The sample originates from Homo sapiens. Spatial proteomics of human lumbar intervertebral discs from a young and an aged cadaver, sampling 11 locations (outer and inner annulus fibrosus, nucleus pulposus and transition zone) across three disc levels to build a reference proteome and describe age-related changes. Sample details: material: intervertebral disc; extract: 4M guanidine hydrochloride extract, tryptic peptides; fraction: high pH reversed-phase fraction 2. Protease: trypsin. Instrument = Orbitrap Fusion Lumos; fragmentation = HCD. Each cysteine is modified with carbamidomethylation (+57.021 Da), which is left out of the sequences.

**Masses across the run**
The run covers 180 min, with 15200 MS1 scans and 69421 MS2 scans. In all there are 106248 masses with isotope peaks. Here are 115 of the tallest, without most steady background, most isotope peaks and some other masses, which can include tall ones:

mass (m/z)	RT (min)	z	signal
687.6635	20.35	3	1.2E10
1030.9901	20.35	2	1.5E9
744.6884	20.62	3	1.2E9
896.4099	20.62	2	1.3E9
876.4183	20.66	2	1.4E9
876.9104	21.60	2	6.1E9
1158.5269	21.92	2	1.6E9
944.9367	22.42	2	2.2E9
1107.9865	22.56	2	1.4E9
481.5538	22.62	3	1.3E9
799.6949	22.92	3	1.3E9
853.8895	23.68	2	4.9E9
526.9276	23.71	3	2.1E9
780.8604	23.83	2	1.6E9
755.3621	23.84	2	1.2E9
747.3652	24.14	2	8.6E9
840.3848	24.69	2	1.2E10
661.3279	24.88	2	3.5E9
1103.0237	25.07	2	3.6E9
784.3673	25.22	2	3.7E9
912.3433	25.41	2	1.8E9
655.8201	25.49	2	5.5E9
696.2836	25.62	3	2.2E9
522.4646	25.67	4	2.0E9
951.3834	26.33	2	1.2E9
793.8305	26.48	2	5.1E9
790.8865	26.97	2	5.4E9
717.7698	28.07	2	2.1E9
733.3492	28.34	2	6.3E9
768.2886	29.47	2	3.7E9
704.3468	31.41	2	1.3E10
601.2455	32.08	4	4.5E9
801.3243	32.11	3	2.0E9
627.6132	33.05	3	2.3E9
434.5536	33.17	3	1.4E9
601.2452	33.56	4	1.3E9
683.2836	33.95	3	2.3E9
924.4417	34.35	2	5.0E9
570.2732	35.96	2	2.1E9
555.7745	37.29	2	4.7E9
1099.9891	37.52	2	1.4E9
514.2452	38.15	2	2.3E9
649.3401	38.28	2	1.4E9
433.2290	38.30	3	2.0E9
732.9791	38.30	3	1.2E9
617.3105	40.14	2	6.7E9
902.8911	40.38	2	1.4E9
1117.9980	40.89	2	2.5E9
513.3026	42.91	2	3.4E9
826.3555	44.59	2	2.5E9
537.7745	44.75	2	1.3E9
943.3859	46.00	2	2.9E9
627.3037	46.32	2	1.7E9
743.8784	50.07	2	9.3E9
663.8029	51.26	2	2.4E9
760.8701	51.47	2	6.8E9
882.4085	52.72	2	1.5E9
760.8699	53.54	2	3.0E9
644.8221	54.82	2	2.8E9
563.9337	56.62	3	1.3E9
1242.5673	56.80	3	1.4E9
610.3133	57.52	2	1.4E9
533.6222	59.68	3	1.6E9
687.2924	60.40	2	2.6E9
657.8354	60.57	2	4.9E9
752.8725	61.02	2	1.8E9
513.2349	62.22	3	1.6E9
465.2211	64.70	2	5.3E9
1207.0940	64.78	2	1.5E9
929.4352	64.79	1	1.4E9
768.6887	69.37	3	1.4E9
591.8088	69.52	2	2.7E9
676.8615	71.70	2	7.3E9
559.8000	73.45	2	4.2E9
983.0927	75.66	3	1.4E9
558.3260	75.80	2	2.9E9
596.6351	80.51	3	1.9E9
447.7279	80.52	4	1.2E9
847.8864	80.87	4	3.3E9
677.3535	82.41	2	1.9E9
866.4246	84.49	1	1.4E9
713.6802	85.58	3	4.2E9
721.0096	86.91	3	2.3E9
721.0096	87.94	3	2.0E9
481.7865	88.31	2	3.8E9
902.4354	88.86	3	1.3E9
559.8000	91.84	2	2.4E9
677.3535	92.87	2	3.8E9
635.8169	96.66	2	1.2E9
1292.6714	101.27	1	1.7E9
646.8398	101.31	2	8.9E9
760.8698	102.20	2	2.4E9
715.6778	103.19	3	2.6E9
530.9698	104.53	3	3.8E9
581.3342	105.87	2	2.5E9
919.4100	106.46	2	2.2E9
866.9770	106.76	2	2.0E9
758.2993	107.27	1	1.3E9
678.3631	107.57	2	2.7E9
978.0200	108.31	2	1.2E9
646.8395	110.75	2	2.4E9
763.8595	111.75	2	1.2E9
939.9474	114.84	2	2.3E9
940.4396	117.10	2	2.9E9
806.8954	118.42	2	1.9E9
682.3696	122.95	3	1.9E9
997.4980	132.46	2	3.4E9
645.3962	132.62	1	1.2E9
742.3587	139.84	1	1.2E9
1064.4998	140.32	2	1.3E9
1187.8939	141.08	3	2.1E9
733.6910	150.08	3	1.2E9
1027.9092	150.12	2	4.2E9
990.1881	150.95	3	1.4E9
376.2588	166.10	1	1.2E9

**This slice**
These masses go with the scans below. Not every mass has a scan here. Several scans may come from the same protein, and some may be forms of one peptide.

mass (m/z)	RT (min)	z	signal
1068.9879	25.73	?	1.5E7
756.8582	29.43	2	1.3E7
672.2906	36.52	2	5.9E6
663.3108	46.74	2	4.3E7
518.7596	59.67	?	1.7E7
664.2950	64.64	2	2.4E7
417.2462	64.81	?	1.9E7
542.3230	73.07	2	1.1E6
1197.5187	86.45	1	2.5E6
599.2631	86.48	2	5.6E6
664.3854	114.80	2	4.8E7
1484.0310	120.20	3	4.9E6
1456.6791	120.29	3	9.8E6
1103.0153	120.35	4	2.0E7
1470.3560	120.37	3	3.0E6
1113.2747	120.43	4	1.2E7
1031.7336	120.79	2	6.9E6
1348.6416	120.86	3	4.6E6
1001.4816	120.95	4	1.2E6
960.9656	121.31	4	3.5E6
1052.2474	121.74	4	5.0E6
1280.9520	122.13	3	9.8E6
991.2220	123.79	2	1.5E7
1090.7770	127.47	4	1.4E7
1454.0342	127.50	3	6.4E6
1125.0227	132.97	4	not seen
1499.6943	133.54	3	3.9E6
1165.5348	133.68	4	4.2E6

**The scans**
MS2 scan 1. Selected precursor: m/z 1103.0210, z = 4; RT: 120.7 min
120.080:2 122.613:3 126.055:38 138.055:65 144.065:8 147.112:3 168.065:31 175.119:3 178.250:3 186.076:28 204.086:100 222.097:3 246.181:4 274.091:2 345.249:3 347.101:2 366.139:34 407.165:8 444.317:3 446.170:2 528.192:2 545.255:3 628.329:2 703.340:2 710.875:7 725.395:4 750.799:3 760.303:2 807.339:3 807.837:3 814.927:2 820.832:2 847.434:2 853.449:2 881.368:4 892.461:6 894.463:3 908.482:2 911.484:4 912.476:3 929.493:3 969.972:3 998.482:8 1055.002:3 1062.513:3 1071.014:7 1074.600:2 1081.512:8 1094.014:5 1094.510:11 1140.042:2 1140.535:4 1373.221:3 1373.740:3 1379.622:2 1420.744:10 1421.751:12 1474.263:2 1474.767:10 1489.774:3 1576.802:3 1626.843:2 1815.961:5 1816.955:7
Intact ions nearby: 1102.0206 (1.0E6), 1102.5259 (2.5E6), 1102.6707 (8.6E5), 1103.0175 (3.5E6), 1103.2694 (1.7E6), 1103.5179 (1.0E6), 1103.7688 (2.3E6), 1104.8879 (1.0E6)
Peptide call: none found

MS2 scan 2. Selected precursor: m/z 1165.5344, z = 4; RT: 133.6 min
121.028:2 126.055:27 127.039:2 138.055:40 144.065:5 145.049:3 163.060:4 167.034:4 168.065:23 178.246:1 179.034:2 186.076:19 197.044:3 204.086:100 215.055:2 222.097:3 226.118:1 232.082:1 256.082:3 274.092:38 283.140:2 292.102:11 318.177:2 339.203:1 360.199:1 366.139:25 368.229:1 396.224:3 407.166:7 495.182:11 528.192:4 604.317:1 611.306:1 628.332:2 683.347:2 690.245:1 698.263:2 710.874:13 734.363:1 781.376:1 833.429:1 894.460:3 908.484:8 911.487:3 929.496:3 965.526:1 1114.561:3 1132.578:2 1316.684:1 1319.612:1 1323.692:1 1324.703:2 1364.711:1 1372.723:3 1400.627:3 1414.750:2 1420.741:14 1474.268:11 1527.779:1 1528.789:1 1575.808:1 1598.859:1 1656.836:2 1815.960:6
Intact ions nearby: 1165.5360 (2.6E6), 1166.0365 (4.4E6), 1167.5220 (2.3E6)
Peptide call: IADTN(HexNAc4Hex5NeuAc1)ITSIPQGLPPSLTELHLDGNK isolated at M+1 [0.90]
Protein: Decorin (DCN, P07585)
Explained peaks:
HexNAc oxonium 204.09
HexNAc fragment oxonium 138.06
NeuAc-H2O oxonium 274.09
HexHexNAc oxonium 366.14
HexNAc-2H2O oxonium 168.07
HexNAc-H2O oxonium 186.08
y13 1420.74
y13^2 710.87
Y1^2 1474.27
NeuAc oxonium 292.10
y17^2 908.48
y17 1815.96
HexNAc fragment oxonium 144.07
Hex2HexNAc oxonium 528.19
b9-H2O 911.49
b9 929.50
Y0^2 1372.72
IPQG internal 396.22
b13 1324.70
b6 628.33
y3 318.18
Y3^2 1656.84
PQG internal 283.14
y6 683.35
Y2^2 1575.81
y12 1323.69
PQ internal 226.12
IPQ internal 339.20
b6-NH3 611.31

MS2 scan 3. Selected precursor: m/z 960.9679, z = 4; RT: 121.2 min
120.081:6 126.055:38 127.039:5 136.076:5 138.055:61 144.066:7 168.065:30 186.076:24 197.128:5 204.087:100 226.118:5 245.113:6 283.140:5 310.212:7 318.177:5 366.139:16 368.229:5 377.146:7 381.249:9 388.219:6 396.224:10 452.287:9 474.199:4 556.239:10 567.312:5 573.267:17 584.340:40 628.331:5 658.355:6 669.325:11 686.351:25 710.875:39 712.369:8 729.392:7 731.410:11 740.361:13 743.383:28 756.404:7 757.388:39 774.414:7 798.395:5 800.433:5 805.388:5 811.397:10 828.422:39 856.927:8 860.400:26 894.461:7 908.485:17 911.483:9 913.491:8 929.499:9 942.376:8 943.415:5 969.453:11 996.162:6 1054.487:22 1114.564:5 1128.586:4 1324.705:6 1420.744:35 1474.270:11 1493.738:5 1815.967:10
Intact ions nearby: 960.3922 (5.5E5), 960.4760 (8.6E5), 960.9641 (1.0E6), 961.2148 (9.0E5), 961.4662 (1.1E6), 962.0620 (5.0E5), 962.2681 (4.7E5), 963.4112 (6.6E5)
Peptide call: none found

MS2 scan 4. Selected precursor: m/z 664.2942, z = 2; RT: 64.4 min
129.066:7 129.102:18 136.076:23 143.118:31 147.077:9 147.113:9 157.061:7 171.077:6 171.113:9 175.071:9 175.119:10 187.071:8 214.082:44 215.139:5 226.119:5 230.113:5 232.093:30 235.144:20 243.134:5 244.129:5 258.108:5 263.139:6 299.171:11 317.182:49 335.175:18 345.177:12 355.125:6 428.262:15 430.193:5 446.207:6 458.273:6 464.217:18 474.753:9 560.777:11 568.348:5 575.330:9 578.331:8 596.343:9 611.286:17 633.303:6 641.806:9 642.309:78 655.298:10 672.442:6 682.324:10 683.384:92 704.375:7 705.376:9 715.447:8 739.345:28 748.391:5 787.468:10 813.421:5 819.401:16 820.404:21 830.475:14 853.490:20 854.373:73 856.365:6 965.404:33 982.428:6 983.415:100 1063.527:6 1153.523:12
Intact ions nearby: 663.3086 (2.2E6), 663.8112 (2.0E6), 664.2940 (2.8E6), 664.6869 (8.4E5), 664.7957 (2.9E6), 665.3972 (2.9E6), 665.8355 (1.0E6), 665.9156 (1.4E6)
Peptide call: SSGIEN(deam)GAFQ(deam)GMK [0.99]
Protein: Decorin (DCN, P07585)
Explained peaks:
y9 983.42
y8 854.37
a4 317.18
b3-H2O 214.08
y9-H2O 965.40
GI-CO internal 143.12
b3 232.09
y7 739.35
y4 464.22
y3 335.18
y1-H2O 129.10
y5 611.29
b4 345.18
y11 1153.52
y6 682.32
y1 147.11
b2 175.07
a2 147.08
GI internal 171.11
Q(deam)G internal 187.07
GA internal 129.07
b2-H2O 157.06
y4-H2O 446.21
IE internal 243.13
IE-CO internal 215.14

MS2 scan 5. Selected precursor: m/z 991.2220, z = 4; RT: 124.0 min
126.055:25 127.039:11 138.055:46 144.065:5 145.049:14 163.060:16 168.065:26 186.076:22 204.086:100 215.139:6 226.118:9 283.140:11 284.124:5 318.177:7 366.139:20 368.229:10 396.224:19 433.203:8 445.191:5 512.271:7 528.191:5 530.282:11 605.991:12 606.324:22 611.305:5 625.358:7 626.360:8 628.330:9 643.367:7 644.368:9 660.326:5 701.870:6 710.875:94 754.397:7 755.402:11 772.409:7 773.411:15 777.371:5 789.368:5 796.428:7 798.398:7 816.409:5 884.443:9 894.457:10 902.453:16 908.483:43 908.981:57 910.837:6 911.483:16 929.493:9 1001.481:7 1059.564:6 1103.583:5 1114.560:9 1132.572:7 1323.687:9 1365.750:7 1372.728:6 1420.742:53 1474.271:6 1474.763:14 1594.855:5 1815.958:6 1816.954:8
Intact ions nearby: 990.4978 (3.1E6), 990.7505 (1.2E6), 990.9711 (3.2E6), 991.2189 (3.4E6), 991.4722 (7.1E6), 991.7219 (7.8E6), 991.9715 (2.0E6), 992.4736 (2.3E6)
Peptide call: IADTN(HexNAc2Hex5)ITSIPQGLPPSLTELHLDGNK isolated at M+1 [0.90]
Protein: Decorin (DCN, P07585)
Explained peaks:
HexNAc oxonium 204.09
y13^2 710.88
y17^2 isotope 908.98
y13 1420.74
HexNAc fragment oxonium 138.06
y17^2 908.48
HexNAc-2H2O oxonium 168.07
HexNAc-H2O oxonium 186.08
y17^3 isotope 606.32
HexHexNAc oxonium 366.14
IPQG internal 396.22
b9-H2O 911.48
Y1^2 isotope 1474.76
y17^3 605.99
PQG internal 283.14
b9 929.49
b6 628.33
PQ internal 226.12
y12 1323.69
y17 isotope 1816.95
y4 433.20
y3 318.18
b8-H2O 798.40
y7 796.43
IT internal 215.14
Y0^2 1372.73
y13-H2O^2 701.87
y17 1815.96
Y1^2 1474.27
b6-NH3 611.31
HexNAc fragment oxonium 144.07
b8 816.41
Hex2HexNAc oxonium 528.19

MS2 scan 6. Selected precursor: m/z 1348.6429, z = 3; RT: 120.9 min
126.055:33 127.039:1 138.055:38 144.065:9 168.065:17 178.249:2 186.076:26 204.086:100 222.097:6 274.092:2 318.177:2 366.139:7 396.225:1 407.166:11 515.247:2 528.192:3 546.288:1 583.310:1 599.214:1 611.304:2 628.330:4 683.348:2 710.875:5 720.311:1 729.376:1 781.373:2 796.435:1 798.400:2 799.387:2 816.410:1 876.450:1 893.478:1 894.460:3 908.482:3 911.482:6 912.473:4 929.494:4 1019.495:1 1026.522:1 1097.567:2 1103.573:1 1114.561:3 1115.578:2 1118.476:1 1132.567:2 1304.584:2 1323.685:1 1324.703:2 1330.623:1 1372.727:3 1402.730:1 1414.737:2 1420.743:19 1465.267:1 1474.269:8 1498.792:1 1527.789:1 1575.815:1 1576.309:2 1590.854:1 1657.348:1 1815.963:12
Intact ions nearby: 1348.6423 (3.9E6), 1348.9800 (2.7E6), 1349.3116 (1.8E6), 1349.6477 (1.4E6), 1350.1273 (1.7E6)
Peptide call: IADTN(HexNAc4Hex3)ITSIPQGLPPSLTELHLDGNK isolated at M+1 [0.90]
Protein: Decorin (DCN, P07585)
Explained peaks:
HexNAc oxonium 204.09
HexNAc fragment oxonium 138.06
HexNAc-H2O oxonium 186.08
y13 1420.74
HexNAc-2H2O oxonium 168.07
y17 1815.96
HexNAc fragment oxonium 144.07
Y1^2 1474.27
HexHexNAc oxonium 366.14
b9-H2O 911.48
y13^2 710.88
b6 628.33
b9-NH3 912.47
b9 929.49
Y0^2 1372.73
y17^2 908.48
Hex2HexNAc oxonium 528.19
Y2^2 isotope 1576.31
b6-NH3 611.30
y3 318.18
b5 515.25
b8-H2O 798.40
b13 1324.70
y6 683.35
b8-NH3 799.39
b8 816.41
b7 729.38
IPQG internal 396.23
y5 546.29
y15 1590.85
y9 1026.52
y7 796.44
Y2^2 1575.82
y13-H2O 1402.73
y12 1323.69

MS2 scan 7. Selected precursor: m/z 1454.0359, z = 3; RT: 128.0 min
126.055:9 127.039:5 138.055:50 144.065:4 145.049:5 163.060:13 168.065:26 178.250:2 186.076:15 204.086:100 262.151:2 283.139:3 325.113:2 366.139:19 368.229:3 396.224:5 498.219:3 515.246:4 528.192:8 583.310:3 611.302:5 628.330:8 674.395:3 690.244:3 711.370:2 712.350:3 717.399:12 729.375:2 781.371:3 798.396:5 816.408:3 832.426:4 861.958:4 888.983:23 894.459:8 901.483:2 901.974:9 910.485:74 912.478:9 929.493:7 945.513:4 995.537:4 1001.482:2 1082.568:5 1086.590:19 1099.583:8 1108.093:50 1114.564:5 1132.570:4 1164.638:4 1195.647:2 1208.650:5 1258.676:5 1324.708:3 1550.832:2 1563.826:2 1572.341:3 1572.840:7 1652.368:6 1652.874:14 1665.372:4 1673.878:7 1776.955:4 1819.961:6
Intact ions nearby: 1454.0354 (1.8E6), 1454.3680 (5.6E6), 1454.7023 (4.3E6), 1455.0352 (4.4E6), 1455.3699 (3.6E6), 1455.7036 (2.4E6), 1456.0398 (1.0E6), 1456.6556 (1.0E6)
Peptide call: IADTN(HexNAc3Hex4)ITSIPQGLPPSLTELHLDGNKISR isolated at M+2 [0.90]
Protein: Decorin (DCN, P07585)
Explained peaks:
HexNAc oxonium 204.09
HexNAc fragment oxonium 138.06
HexNAc-2H2O oxonium 168.07
y16^2 888.98
HexHexNAc oxonium 366.14
y20^2 1086.59
HexNAc-H2O oxonium 186.08
Y1^2 isotope 1652.87
Hex2HexNAc oxonium 528.19
b6 628.33
b9 929.49
b18 1819.96
Y1^2 1652.37
IPQG internal 396.22
b6-NH3 611.30
b8-H2O 798.40
HexNAc fragment oxonium 144.07
b5 515.25
y16 1776.96
y6 674.40
b13 1324.71
PQG internal 283.14
b5-NH3 498.22
b8 816.41
b7-NH3 712.35
b7 729.38
y2 262.15
b7-H2O 711.37
Y0^2 1550.83

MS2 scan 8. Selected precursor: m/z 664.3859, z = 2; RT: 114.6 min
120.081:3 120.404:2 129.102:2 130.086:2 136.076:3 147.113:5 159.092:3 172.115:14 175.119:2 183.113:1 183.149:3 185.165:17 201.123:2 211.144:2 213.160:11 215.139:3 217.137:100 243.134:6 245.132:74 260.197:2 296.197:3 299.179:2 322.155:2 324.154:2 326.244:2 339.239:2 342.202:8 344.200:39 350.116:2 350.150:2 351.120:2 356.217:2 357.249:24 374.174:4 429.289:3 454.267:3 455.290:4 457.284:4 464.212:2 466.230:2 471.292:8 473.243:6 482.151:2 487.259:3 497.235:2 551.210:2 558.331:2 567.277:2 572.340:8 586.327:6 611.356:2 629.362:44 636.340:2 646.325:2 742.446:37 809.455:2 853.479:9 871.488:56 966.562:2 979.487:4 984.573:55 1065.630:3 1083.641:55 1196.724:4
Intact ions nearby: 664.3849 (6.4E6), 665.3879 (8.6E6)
Peptide call: MIVIELGTNPLK [0.99]
Protein: Decorin (DCN, P07585)
Explained peaks:
a2 217.14
b2 245.13
y8 871.49
y9 984.57
y10 1083.64
y6 629.36
b3 344.20
y7 742.45
y3 357.25
IV-CO internal 185.17
IV internal 213.16
y8-H2O 853.48
y4 471.29
VIE internal 342.20
y5 572.34
b5 586.33
IE internal 243.13
y1 147.11
b4 457.28
y11 1196.72
IVIE internal 455.29
a4 429.29
PL-CO internal 183.15
y4-NH3 454.27
IE-CO internal 215.14
y10-H2O 1065.63
y1-H2O 129.10
y2 260.20
y6-H2O 611.36
y1-NH3 130.09
y9-H2O 966.56
PL internal 211.14
y3-H2O 339.24
IEL internal 356.22
a5 558.33
IVI internal 326.24

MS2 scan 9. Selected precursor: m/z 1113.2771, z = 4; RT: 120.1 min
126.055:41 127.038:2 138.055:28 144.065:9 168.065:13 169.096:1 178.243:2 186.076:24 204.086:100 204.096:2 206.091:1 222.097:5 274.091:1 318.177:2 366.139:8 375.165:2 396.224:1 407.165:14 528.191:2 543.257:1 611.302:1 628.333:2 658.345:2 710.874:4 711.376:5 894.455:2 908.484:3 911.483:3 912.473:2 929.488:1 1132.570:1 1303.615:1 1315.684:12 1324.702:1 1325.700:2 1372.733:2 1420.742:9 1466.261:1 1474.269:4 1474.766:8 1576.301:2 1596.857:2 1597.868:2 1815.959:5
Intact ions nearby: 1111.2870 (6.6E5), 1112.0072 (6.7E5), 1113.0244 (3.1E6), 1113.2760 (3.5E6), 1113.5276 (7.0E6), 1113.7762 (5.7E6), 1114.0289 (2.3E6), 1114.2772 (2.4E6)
Peptide call: not identified

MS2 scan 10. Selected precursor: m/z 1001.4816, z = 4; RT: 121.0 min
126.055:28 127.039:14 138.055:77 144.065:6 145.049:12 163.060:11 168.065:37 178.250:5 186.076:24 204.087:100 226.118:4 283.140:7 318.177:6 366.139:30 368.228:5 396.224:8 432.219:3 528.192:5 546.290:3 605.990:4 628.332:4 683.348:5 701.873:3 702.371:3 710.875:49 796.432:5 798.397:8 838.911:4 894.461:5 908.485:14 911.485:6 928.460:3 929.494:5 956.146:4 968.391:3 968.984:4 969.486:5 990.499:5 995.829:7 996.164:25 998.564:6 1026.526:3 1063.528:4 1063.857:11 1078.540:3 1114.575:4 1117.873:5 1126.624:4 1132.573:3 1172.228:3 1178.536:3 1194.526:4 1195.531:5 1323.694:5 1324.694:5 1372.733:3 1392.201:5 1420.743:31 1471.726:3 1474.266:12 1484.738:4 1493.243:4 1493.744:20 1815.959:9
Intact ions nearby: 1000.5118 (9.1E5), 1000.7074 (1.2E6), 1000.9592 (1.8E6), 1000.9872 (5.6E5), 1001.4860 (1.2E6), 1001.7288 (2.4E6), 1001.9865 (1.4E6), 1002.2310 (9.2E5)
Peptide call: IADTN(HexNAc3Hex4)ITSIPQGLPPSLTELHLDGNK isolated at M+1 [0.90]
Protein: Decorin (DCN, P07585)
Explained peaks:
HexNAc oxonium 204.09
HexNAc fragment oxonium 138.06
y13^2 710.88
HexNAc-2H2O oxonium 168.07
y13 1420.74
HexHexNAc oxonium 366.14
HexNAc-H2O oxonium 186.08
y17^2 908.49
Y1^2 1474.27
y17 1815.96
b8-H2O 798.40
IPQG internal 396.22
PQG internal 283.14
b9-H2O 911.49
HexNAc fragment oxonium 144.07
y3 318.18
y12 isotope 1324.69
y12 1323.69
y6 683.35
y7 796.43
Hex2HexNAc oxonium 528.19
b9 929.49
y17^3 605.99
PQ internal 226.12
b6 628.33
Y0^2 1372.73
y5 546.29
y13-H2O^2 isotope 702.37
y13-H2O^2 701.87

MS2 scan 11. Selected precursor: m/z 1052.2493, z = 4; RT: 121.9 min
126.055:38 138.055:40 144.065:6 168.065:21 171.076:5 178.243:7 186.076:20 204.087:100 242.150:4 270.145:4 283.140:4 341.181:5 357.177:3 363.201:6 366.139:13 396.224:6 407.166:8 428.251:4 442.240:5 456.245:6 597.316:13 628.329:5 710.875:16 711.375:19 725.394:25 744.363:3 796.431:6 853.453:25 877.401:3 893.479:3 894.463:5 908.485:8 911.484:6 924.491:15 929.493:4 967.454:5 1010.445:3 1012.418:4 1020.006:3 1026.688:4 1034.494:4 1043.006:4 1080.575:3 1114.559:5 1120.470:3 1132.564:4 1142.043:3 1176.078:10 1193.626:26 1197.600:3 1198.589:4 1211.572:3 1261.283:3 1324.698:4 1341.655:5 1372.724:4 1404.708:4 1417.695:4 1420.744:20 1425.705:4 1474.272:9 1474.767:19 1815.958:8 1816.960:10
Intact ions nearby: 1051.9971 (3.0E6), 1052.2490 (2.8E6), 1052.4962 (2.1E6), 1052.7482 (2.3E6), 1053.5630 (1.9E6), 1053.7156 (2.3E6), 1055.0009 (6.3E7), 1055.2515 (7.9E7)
Peptide call: unknown

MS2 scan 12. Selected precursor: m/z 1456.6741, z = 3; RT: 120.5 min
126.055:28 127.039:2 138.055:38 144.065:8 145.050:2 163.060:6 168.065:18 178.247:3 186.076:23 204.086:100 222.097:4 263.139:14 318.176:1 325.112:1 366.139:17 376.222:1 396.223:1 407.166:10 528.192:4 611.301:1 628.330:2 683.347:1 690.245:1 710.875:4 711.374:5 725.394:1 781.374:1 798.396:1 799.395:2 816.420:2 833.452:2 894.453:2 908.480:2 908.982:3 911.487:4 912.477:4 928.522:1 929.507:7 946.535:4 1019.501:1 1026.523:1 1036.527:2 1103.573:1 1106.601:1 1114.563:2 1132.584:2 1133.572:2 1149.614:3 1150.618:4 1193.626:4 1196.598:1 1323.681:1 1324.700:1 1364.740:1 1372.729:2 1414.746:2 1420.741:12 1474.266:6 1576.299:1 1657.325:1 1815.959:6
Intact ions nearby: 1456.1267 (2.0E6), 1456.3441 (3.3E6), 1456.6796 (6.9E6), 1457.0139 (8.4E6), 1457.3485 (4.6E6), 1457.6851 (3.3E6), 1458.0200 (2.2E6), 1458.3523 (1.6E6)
Peptide call: IADTN(HexNAc4Hex5)ITSIPQGLPPSLTELHLDGNK isolated at M+1 [0.90]
Protein: Decorin (DCN, P07585)
Explained peaks:
HexNAc oxonium 204.09
HexNAc fragment oxonium 138.06
HexNAc-H2O oxonium 186.08
HexNAc-2H2O oxonium 168.07
HexHexNAc oxonium 366.14
y13 1420.74
HexNAc fragment oxonium 144.07
b9 929.51
y17 1815.96
Y1^2 1474.27
b7-H2O 711.37
y13^2 710.88
b9-H2O 911.49
Hex2HexNAc oxonium 528.19
b12-H2O 1193.63
b9-NH3 912.48
y17^2 isotope 908.98
b8 816.42
b6 628.33
Y0^2 1372.73
b8-NH3 799.40
y17^2 908.48
IPQG internal 396.22
b6-NH3 611.30
b13 1324.70
b8-H2O 798.40
y3 318.18
y9 1026.52
y6 683.35
y21-H2O^2 1106.60
y12 1323.68

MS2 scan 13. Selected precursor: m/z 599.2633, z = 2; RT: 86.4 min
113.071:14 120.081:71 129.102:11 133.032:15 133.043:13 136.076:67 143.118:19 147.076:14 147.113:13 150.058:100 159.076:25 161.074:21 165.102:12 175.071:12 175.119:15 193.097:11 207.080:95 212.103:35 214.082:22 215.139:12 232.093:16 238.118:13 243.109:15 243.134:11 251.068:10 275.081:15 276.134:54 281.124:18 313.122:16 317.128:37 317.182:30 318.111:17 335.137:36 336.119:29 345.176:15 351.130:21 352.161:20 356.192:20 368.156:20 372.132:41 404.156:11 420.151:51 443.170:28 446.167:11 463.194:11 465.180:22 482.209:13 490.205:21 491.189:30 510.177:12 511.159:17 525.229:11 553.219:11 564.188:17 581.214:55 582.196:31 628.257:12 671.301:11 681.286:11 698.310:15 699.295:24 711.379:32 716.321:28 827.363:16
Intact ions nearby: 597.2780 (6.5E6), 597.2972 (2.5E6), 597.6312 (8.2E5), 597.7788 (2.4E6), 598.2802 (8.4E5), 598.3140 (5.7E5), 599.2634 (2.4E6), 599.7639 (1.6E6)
Relative to scan 4, this peptide measures about 130.06 Da lighter. The peaks in common include scan 4's b2, b3 and b4.
Peptide call: SSGIENGAFQGM [0.99]
Protein: Decorin (DCN, P07585)
Explained peaks:
y1 150.06
y2 207.08
immonium F 120.08
GAF internal 276.13
y3-H2O 317.13
y3 335.14
a4 317.18
b8 716.32
b8-NH3 699.30
y4-NH3 465.18
b3-H2O 214.08
y3-NH3 318.11
b3 232.09
NGA internal 243.11
b4 345.18
b8-H2O 698.31
a2 147.08
y4 482.21
b7-NH3 628.26
b2 175.07

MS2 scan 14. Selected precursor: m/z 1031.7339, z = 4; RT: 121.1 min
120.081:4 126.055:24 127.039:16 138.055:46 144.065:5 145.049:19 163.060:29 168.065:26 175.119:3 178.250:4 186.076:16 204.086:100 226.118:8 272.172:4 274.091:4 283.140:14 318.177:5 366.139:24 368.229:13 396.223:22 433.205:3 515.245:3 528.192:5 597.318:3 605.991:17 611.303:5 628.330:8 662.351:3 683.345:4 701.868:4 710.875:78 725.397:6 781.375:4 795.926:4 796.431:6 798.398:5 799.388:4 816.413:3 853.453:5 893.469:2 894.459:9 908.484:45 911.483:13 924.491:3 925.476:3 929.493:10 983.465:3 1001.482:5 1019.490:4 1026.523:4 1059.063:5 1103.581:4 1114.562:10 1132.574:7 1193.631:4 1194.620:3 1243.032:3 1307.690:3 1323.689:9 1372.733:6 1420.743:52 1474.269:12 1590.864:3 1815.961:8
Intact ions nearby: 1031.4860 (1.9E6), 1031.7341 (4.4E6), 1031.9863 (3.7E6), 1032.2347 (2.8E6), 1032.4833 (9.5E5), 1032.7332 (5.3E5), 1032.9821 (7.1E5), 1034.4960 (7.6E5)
Peptide call: IADTN(HexNAc2Hex6)ITSIPQGLPPSLTELHLDGNK isolated at M+1 [0.90]
Protein: Decorin (DCN, P07585)
Explained peaks:
HexNAc oxonium 204.09
y13^2 710.88
y13 1420.74
HexNAc fragment oxonium 138.06
y17^2 908.48
HexNAc-2H2O oxonium 168.07
HexHexNAc oxonium 366.14
IPQG internal 396.22
y17^3 605.99
HexNAc-H2O oxonium 186.08
PQG internal 283.14
b9-H2O 911.48
Y1^2 1474.27
b9 929.49
y12 1323.69
PQ internal 226.12
y17 1815.96
b6 628.33
Y0^2 1372.73
y7 796.43
Hex2HexNAc oxonium 528.19
y20^2 1059.06
HexNAc fragment oxonium 144.07
y3 318.18
b6-NH3 611.30
b8-H2O 798.40
y6 683.35
y9 1026.52
y13-H2O^2 701.87
b8-NH3 799.39
y15^2 795.93
b8 816.41
y12^2 662.35
y8 925.48
b5 515.25
b13-NH3 1307.69
y4 433.21

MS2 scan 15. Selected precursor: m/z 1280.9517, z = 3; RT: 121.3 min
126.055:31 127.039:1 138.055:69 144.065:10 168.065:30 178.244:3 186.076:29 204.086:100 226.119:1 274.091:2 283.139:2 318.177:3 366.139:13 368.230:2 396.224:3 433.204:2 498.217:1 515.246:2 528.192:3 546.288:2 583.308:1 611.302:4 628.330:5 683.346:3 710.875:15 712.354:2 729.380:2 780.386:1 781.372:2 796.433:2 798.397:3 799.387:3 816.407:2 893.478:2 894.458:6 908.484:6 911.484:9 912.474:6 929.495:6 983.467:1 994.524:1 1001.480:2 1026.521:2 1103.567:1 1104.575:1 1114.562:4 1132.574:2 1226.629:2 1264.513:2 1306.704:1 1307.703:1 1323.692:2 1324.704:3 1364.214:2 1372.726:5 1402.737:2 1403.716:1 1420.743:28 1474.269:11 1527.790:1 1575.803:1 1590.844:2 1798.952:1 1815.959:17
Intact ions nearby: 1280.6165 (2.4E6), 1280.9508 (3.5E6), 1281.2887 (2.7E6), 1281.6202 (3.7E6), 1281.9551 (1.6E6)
Peptide call: IADTN(HexNAc3Hex3)ITSIPQGLPPSLTELHLDGNK isolated at M+1 [0.90]
Protein: Decorin (DCN, P07585)
Explained peaks:
HexNAc oxonium 204.09
HexNAc fragment oxonium 138.06
HexNAc-2H2O oxonium 168.07
HexNAc-H2O oxonium 186.08
y13 1420.74
y17 1815.96
y13^2 710.88
HexHexNAc oxonium 366.14
Y1^2 1474.27
HexNAc fragment oxonium 144.07
b9-H2O 911.48
y17^2 908.48
b9-NH3 912.47
b9 929.50
Y0^2 1372.73
b6 628.33
b6-NH3 611.30
b13 1324.70
b8-H2O 798.40
Hex2HexNAc oxonium 528.19
y3 318.18
y6 683.35
IPQG internal 396.22
b8-NH3 799.39
b5 515.25
y9 1026.52
y5 546.29
y12 1323.69
b8 816.41
y4 433.20
y7 796.43
y13-H2O 1402.74
PQG internal 283.14
b7-NH3 712.35
b7 729.38
y15 1590.84
y11 1226.63
b5-NH3 498.22
PQ internal 226.12
y13-NH3 1403.72
b13-H2O isotope 1307.70
Y2^2 1575.80
b13-H2O 1306.70

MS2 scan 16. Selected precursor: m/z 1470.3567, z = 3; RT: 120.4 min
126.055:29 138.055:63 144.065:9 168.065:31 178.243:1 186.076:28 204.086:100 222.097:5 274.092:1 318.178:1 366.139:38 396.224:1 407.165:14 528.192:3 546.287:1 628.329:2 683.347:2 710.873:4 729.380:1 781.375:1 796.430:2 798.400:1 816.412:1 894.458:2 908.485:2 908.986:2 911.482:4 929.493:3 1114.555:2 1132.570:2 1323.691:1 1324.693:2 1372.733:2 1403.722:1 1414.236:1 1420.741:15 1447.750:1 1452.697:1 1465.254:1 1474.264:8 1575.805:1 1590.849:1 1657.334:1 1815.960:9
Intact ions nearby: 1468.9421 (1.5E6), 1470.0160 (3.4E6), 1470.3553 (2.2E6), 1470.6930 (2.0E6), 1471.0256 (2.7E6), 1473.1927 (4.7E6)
Peptide call: IADTN(HexNAc5Hex4)ITSIPQGLPPSLTELHLDGNK isolated at M+1 [0.90]
Protein: Decorin (DCN, P07585)
Explained peaks:
HexNAc oxonium 204.09
HexNAc fragment oxonium 138.06
HexHexNAc oxonium 366.14
HexNAc-2H2O oxonium 168.07
HexNAc-H2O oxonium 186.08
y13 1420.74
y17 1815.96
HexNAc fragment oxonium 144.07
Y1^2 1474.26
b9-H2O 911.48
y13^2 710.87
Hex2HexNAc oxonium 528.19
b9 929.49
y17^2 isotope 908.99
Y0^2 1372.73
b6 628.33
y7 796.43
y6 683.35
y17^2 908.49
y12 isotope 1324.69
IPQG internal 396.22
y5 546.29
b8-H2O 798.40
y3 318.18
y12 1323.69
Y2^2 1575.81
y13-NH3 1403.72
b7 729.38
b8 816.41
y15 1590.85

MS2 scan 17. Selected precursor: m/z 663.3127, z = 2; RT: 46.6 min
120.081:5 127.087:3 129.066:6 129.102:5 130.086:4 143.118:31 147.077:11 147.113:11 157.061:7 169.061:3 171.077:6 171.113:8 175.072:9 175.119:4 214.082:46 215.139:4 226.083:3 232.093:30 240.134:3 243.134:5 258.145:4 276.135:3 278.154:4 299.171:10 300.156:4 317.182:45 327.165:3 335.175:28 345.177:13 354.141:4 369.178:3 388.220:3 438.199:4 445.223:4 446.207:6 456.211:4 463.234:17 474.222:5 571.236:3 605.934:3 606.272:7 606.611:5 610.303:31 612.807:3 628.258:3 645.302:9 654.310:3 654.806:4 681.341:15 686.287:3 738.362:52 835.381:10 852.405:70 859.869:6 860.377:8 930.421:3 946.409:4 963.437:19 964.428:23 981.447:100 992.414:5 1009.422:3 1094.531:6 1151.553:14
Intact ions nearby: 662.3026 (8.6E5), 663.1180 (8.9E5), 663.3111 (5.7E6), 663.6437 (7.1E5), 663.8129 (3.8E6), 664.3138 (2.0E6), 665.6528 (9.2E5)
Compared with scan 4, the neutral mass is about 1.96 Da lighter. Shared peaks include that scan's b2, b3, b4, y1 and y3. Moved by the same mass: that scan's y8 to 852.41, y9 to 981.45, y11 to 1151.55.
Peptide call: SSGIENGAFQGMK [0.99]
Protein: Decorin (DCN, P07585)
Explained peaks:
y9 981.45
y8 852.41
y7 738.36
b3-H2O 214.08
a4 317.18
GI-CO internal 143.12
y5 610.30
b3 232.09
y3 335.18
y9-NH3 964.43
y9-H2O 963.44
y4 463.23
y6 681.34
y11 1151.55
b4 345.18
y1 147.11
a2 147.08
y8-NH3 835.38
b2 175.07
GI internal 171.11
b2-H2O 157.06
y4-NH3 446.21
y10 1094.53
GA internal 129.07
y1-H2O 129.10
b5 474.22
immonium F 120.08
IE internal 243.13
y1-NH3 130.09
y2 278.15
y4-H2O 445.22
IE-CO internal 215.14
GIE internal 300.16
SGI internal 258.15
parent-H2O^2 isotope 654.81
b5-H2O 456.21
parent-H2O^2 654.31
b7-NH3 628.26
b4-H2O 327.17
FQ internal 276.14
b6-NH3 571.24
SGI-H2O internal 240.13

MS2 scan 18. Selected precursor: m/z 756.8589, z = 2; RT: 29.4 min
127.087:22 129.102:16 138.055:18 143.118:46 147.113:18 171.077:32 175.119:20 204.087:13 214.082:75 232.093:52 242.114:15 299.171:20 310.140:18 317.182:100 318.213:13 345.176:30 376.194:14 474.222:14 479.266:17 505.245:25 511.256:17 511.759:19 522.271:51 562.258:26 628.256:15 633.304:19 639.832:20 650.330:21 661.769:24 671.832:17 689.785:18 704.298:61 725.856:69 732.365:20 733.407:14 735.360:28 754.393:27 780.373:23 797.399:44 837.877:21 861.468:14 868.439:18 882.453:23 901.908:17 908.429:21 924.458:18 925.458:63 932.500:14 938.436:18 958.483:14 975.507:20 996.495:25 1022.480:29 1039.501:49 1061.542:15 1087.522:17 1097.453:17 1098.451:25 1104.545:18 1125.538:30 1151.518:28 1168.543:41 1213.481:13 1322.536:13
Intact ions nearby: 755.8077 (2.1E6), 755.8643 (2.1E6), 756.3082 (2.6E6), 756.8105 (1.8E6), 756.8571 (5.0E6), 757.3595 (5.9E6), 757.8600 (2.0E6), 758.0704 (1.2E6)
Against scan 17, this peptide measures about 187.09 Da heavier. The peaks in common include scan 17's b3, b4, b5 and y1. Shifted by that mass: that scan's y3 to 522.27 (y4 here), y4 to 650.33 (y5 here), y5 to 797.40 (y6 here), y6 to 868.44 (y7 here), y7 to 925.46 (y8 here).
Peptide call: SSGIENGAFQGM(ox)K(carb)K [0.90]
Protein: Decorin (DCN, P07585)
Explained peaks:
a4 317.18
b3-H2O 214.08
y8 925.46
b3 232.09
y4 522.27
y9 1039.50
y6 797.40
y10 1168.54
b4 345.18
y9-NH3 1022.48
y10-NH3 1151.52
y4-NH3 505.25
y6-NH3 780.37
y5 650.33
y8-NH3 908.43
y9-CH4SO 975.51
y5-NH3 633.30
y10-CH4SO 1104.55
y7 868.44
y1 147.11
y1-H2O 129.10
b7-NH3 628.26
b5 474.22
y2 318.21

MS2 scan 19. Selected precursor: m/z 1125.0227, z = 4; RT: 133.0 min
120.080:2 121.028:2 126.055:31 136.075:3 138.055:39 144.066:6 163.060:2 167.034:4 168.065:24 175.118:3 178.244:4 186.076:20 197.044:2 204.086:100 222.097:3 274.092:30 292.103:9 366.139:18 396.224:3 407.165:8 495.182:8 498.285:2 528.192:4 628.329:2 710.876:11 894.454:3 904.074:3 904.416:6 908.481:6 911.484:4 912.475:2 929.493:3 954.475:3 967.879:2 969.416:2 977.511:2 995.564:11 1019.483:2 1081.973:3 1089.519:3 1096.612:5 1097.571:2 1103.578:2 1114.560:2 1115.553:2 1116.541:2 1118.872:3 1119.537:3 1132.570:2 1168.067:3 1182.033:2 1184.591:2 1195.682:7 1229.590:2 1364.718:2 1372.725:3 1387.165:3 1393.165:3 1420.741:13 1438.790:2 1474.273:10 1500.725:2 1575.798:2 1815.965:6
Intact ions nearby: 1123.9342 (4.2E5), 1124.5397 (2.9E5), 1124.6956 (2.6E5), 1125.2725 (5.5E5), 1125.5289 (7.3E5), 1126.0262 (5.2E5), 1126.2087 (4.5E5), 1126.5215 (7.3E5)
Peptide call: unknown

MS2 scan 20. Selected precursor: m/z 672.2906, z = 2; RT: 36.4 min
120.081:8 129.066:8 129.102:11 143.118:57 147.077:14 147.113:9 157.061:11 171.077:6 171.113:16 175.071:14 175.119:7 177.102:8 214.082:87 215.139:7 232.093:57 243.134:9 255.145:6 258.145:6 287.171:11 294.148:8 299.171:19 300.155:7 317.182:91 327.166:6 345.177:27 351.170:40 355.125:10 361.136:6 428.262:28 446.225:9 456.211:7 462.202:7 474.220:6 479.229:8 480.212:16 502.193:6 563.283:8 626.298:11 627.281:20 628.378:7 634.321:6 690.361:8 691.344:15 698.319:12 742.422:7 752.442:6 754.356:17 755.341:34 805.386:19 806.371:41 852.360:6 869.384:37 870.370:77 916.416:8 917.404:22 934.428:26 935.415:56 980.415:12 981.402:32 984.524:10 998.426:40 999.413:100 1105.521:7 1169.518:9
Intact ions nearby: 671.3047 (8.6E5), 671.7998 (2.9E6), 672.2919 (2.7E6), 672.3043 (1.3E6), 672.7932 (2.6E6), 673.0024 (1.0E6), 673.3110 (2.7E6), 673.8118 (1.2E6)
Compared with scan 4, this peptide measures about 15.99 Da heavier. Recurring here: scan 4's b2, b3, b4 and y1. Shifted by that mass: that scan's y3 to 351.17, y4 to 480.21, y5 to 627.28, y6 to 698.32, y7 to 755.34.
Peptide call: SSGIEN(deam)GAFQ(deam)GM(ox)K [0.98]
Protein: Decorin (DCN, P07585)
Explained peaks:
y9 999.41
a4 317.18
b3-H2O 214.08
y8 870.37
GI-CO internal 143.12
b3 232.09
y9-CH4SO 935.42
y8-CH4SO 806.37
y3 351.17
y7 755.34
y9-H2O 981.40
b4 345.18
y5 627.28
GI internal 171.11
y4 480.21
y7-CH4SO 691.34
b2 175.07
a2 147.08
y6 698.32
b2-H2O 157.06
y3-CH4SO 287.17
y1-H2O 129.10
y1 147.11
y11 1169.52
a5 446.23
IE internal 243.13
y2 294.15
immonium F 120.08
y5-CH4SO 563.28
GA internal 129.07
b5-H2O 456.21
y4-H2O 462.20
GIE internal 300.16
y11-CH4SO 1105.52
IE-CO internal 215.14
SGI internal 258.15
b5 474.22
b4-H2O 327.17
y6-CH4SO 634.32

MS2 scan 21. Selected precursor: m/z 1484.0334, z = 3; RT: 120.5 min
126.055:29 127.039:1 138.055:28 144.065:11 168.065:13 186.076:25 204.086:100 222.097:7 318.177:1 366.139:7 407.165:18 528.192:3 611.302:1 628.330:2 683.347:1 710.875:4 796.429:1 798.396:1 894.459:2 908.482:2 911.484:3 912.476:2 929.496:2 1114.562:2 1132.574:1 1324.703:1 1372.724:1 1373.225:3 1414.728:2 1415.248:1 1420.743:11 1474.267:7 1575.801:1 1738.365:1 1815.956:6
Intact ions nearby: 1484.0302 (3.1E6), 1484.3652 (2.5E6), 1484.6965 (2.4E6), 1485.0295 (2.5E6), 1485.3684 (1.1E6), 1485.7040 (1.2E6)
Peptide call: IADTN(HexNAc6Hex3)ITSIPQGLPPSLTELHLDGNK isolated at M+1 [0.90]
Protein: Decorin (DCN, P07585)
Explained peaks:
HexNAc oxonium 204.09
HexNAc fragment oxonium 138.06
HexNAc-H2O oxonium 186.08
HexNAc-2H2O oxonium 168.07
y13 1420.74
HexNAc fragment oxonium 144.07
HexHexNAc oxonium 366.14
Y1^2 1474.27
y17 1815.96
y13^2 710.88
Y0^2 isotope 1373.23
b9-H2O 911.48
Hex2HexNAc oxonium 528.19
b9 929.50
y17^2 908.48
b6 628.33
b13 1324.70
y3 318.18
y6 683.35
Y0^2 1372.72
b8-H2O 798.40
Y2^2 1575.80
b6-NH3 611.30
y7 796.43

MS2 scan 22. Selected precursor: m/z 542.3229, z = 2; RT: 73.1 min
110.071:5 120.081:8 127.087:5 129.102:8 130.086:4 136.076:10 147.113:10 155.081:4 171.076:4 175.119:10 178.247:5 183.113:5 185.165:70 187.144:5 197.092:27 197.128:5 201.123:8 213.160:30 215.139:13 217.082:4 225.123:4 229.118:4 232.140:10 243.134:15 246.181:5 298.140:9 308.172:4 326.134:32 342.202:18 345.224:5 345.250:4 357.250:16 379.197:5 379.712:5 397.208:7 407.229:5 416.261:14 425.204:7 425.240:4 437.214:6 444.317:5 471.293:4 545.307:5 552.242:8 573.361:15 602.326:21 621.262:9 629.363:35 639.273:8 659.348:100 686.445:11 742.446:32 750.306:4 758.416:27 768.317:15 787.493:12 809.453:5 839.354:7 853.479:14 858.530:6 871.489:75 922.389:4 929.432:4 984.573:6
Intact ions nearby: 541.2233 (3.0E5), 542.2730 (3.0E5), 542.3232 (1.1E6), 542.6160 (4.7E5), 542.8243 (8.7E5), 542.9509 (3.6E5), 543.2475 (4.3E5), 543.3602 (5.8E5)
Compared with scan 8, the neutral mass is about 244.13 Da lighter. The peaks in common include scan 8's y1, y3, y4, y6, y7, y8 and y9. Shifted by that mass: scan 8's b4 to 213.16 (b2 here), b5 to 342.20 (b3 here).
Peptide call: VIELGTNPLK [0.99]
Protein: Decorin (DCN, P07585)
Explained peaks:
y8 871.49
a2 185.17
y6 629.36
y7 742.45
b2 213.16
b3 342.20
y3 357.25
y8-H2O 853.48
y1 147.11
y1-H2O 129.10
y9 984.57
y4 471.29
y1-NH3 130.09

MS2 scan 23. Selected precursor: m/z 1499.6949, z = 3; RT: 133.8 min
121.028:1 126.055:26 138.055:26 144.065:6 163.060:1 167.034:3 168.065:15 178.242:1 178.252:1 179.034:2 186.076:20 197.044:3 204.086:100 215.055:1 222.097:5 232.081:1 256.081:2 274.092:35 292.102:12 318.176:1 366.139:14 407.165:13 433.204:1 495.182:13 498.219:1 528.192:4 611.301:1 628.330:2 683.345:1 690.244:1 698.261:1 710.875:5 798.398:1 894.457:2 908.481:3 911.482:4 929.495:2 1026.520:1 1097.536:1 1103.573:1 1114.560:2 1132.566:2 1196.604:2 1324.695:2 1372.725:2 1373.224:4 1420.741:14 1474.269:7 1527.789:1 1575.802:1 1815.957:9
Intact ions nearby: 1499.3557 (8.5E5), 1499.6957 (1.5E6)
Peptide call: IADTN(HexNAc4Hex4NeuAc1)ITSIPQGLPPSLTELHLDGNK isolated at M+1 [0.90]
Protein: Decorin (DCN, P07585)
Explained peaks:
HexNAc oxonium 204.09
NeuAc-H2O oxonium 274.09
HexNAc fragment oxonium 138.06
HexNAc-H2O oxonium 186.08
HexNAc-2H2O oxonium 168.07
y13 1420.74
HexHexNAc oxonium 366.14
NeuAc oxonium 292.10
y17 1815.96
Y1^2 1474.27
HexNAc fragment oxonium 144.07
y13^2 710.88
b9-H2O 911.48
Y0^2 isotope 1373.22
Hex2HexNAc oxonium 528.19
y17^2 908.48
b9 929.50
b6 628.33
Y0^2 1372.73
y6 683.35
y3 318.18
b8-H2O 798.40
Y2^2 1575.80
b5-NH3 498.22
y9 1026.52
y4 433.20
b6-NH3 611.30

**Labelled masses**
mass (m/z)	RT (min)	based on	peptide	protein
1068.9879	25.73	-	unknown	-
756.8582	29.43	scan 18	SSGIENGAFQGM(ox)K(carb)K	DCN
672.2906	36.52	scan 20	SSGIEN(deam)GAFQ(deam)GM(ox)K	DCN
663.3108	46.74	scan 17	SSGIENGAFQGMK	DCN
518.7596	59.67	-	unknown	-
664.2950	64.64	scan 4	SSGIEN(deam)GAFQ(deam)GMK	DCN
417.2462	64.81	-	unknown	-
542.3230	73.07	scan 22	VIELGTNPLK	DCN
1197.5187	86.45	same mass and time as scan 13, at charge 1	SSGIENGAFQGM	DCN
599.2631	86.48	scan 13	SSGIENGAFQGM	DCN
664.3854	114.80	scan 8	MIVIELGTNPLK	DCN
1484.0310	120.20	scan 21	IADTN(HexNAc6Hex3)ITSIPQGLPPSLTELHLDGNK isolated at M+1	DCN
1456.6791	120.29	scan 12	IADTN(HexNAc4Hex5)ITSIPQGLPPSLTELHLDGNK isolated at M+1	DCN
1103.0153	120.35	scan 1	unknown	-
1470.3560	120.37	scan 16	IADTN(HexNAc5Hex4)ITSIPQGLPPSLTELHLDGNK isolated at M+1	DCN
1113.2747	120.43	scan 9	unknown	-
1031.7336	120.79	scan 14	IADTN(HexNAc2Hex6)ITSIPQGLPPSLTELHLDGNK isolated at M+1	DCN
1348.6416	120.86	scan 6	IADTN(HexNAc4Hex3)ITSIPQGLPPSLTELHLDGNK isolated at M+1	DCN
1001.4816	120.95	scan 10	IADTN(HexNAc3Hex4)ITSIPQGLPPSLTELHLDGNK isolated at M+1	DCN
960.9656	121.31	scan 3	unknown	-
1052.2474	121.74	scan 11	unknown	-
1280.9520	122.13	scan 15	IADTN(HexNAc3Hex3)ITSIPQGLPPSLTELHLDGNK isolated at M+1	DCN
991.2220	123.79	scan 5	IADTN(HexNAc2Hex5)ITSIPQGLPPSLTELHLDGNK isolated at M+1	DCN
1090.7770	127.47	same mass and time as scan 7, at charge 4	IADTN(HexNAc3Hex4)ITSIPQGLPPSLTELHLDGNKISR isolated at M+2	DCN
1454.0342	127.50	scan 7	IADTN(HexNAc3Hex4)ITSIPQGLPPSLTELHLDGNKISR isolated at M+2	DCN
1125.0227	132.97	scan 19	unknown	-
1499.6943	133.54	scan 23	IADTN(HexNAc4Hex4NeuAc1)ITSIPQGLPPSLTELHLDGNK isolated at M+1	DCN
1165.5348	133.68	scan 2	IADTN(HexNAc4Hex5NeuAc1)ITSIPQGLPPSLTELHLDGNK isolated at M+1	DCN

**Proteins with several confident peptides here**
- Scans 2, 4, 5, 6, 7, 8, 10, 12, 13, 14, 15, 16, 17, 18, 20, 21, 22 and 23: 7 peptides of Decorin (DCN, P07585). These scans cover residues 176-201 and 207-235 of its 359 residues.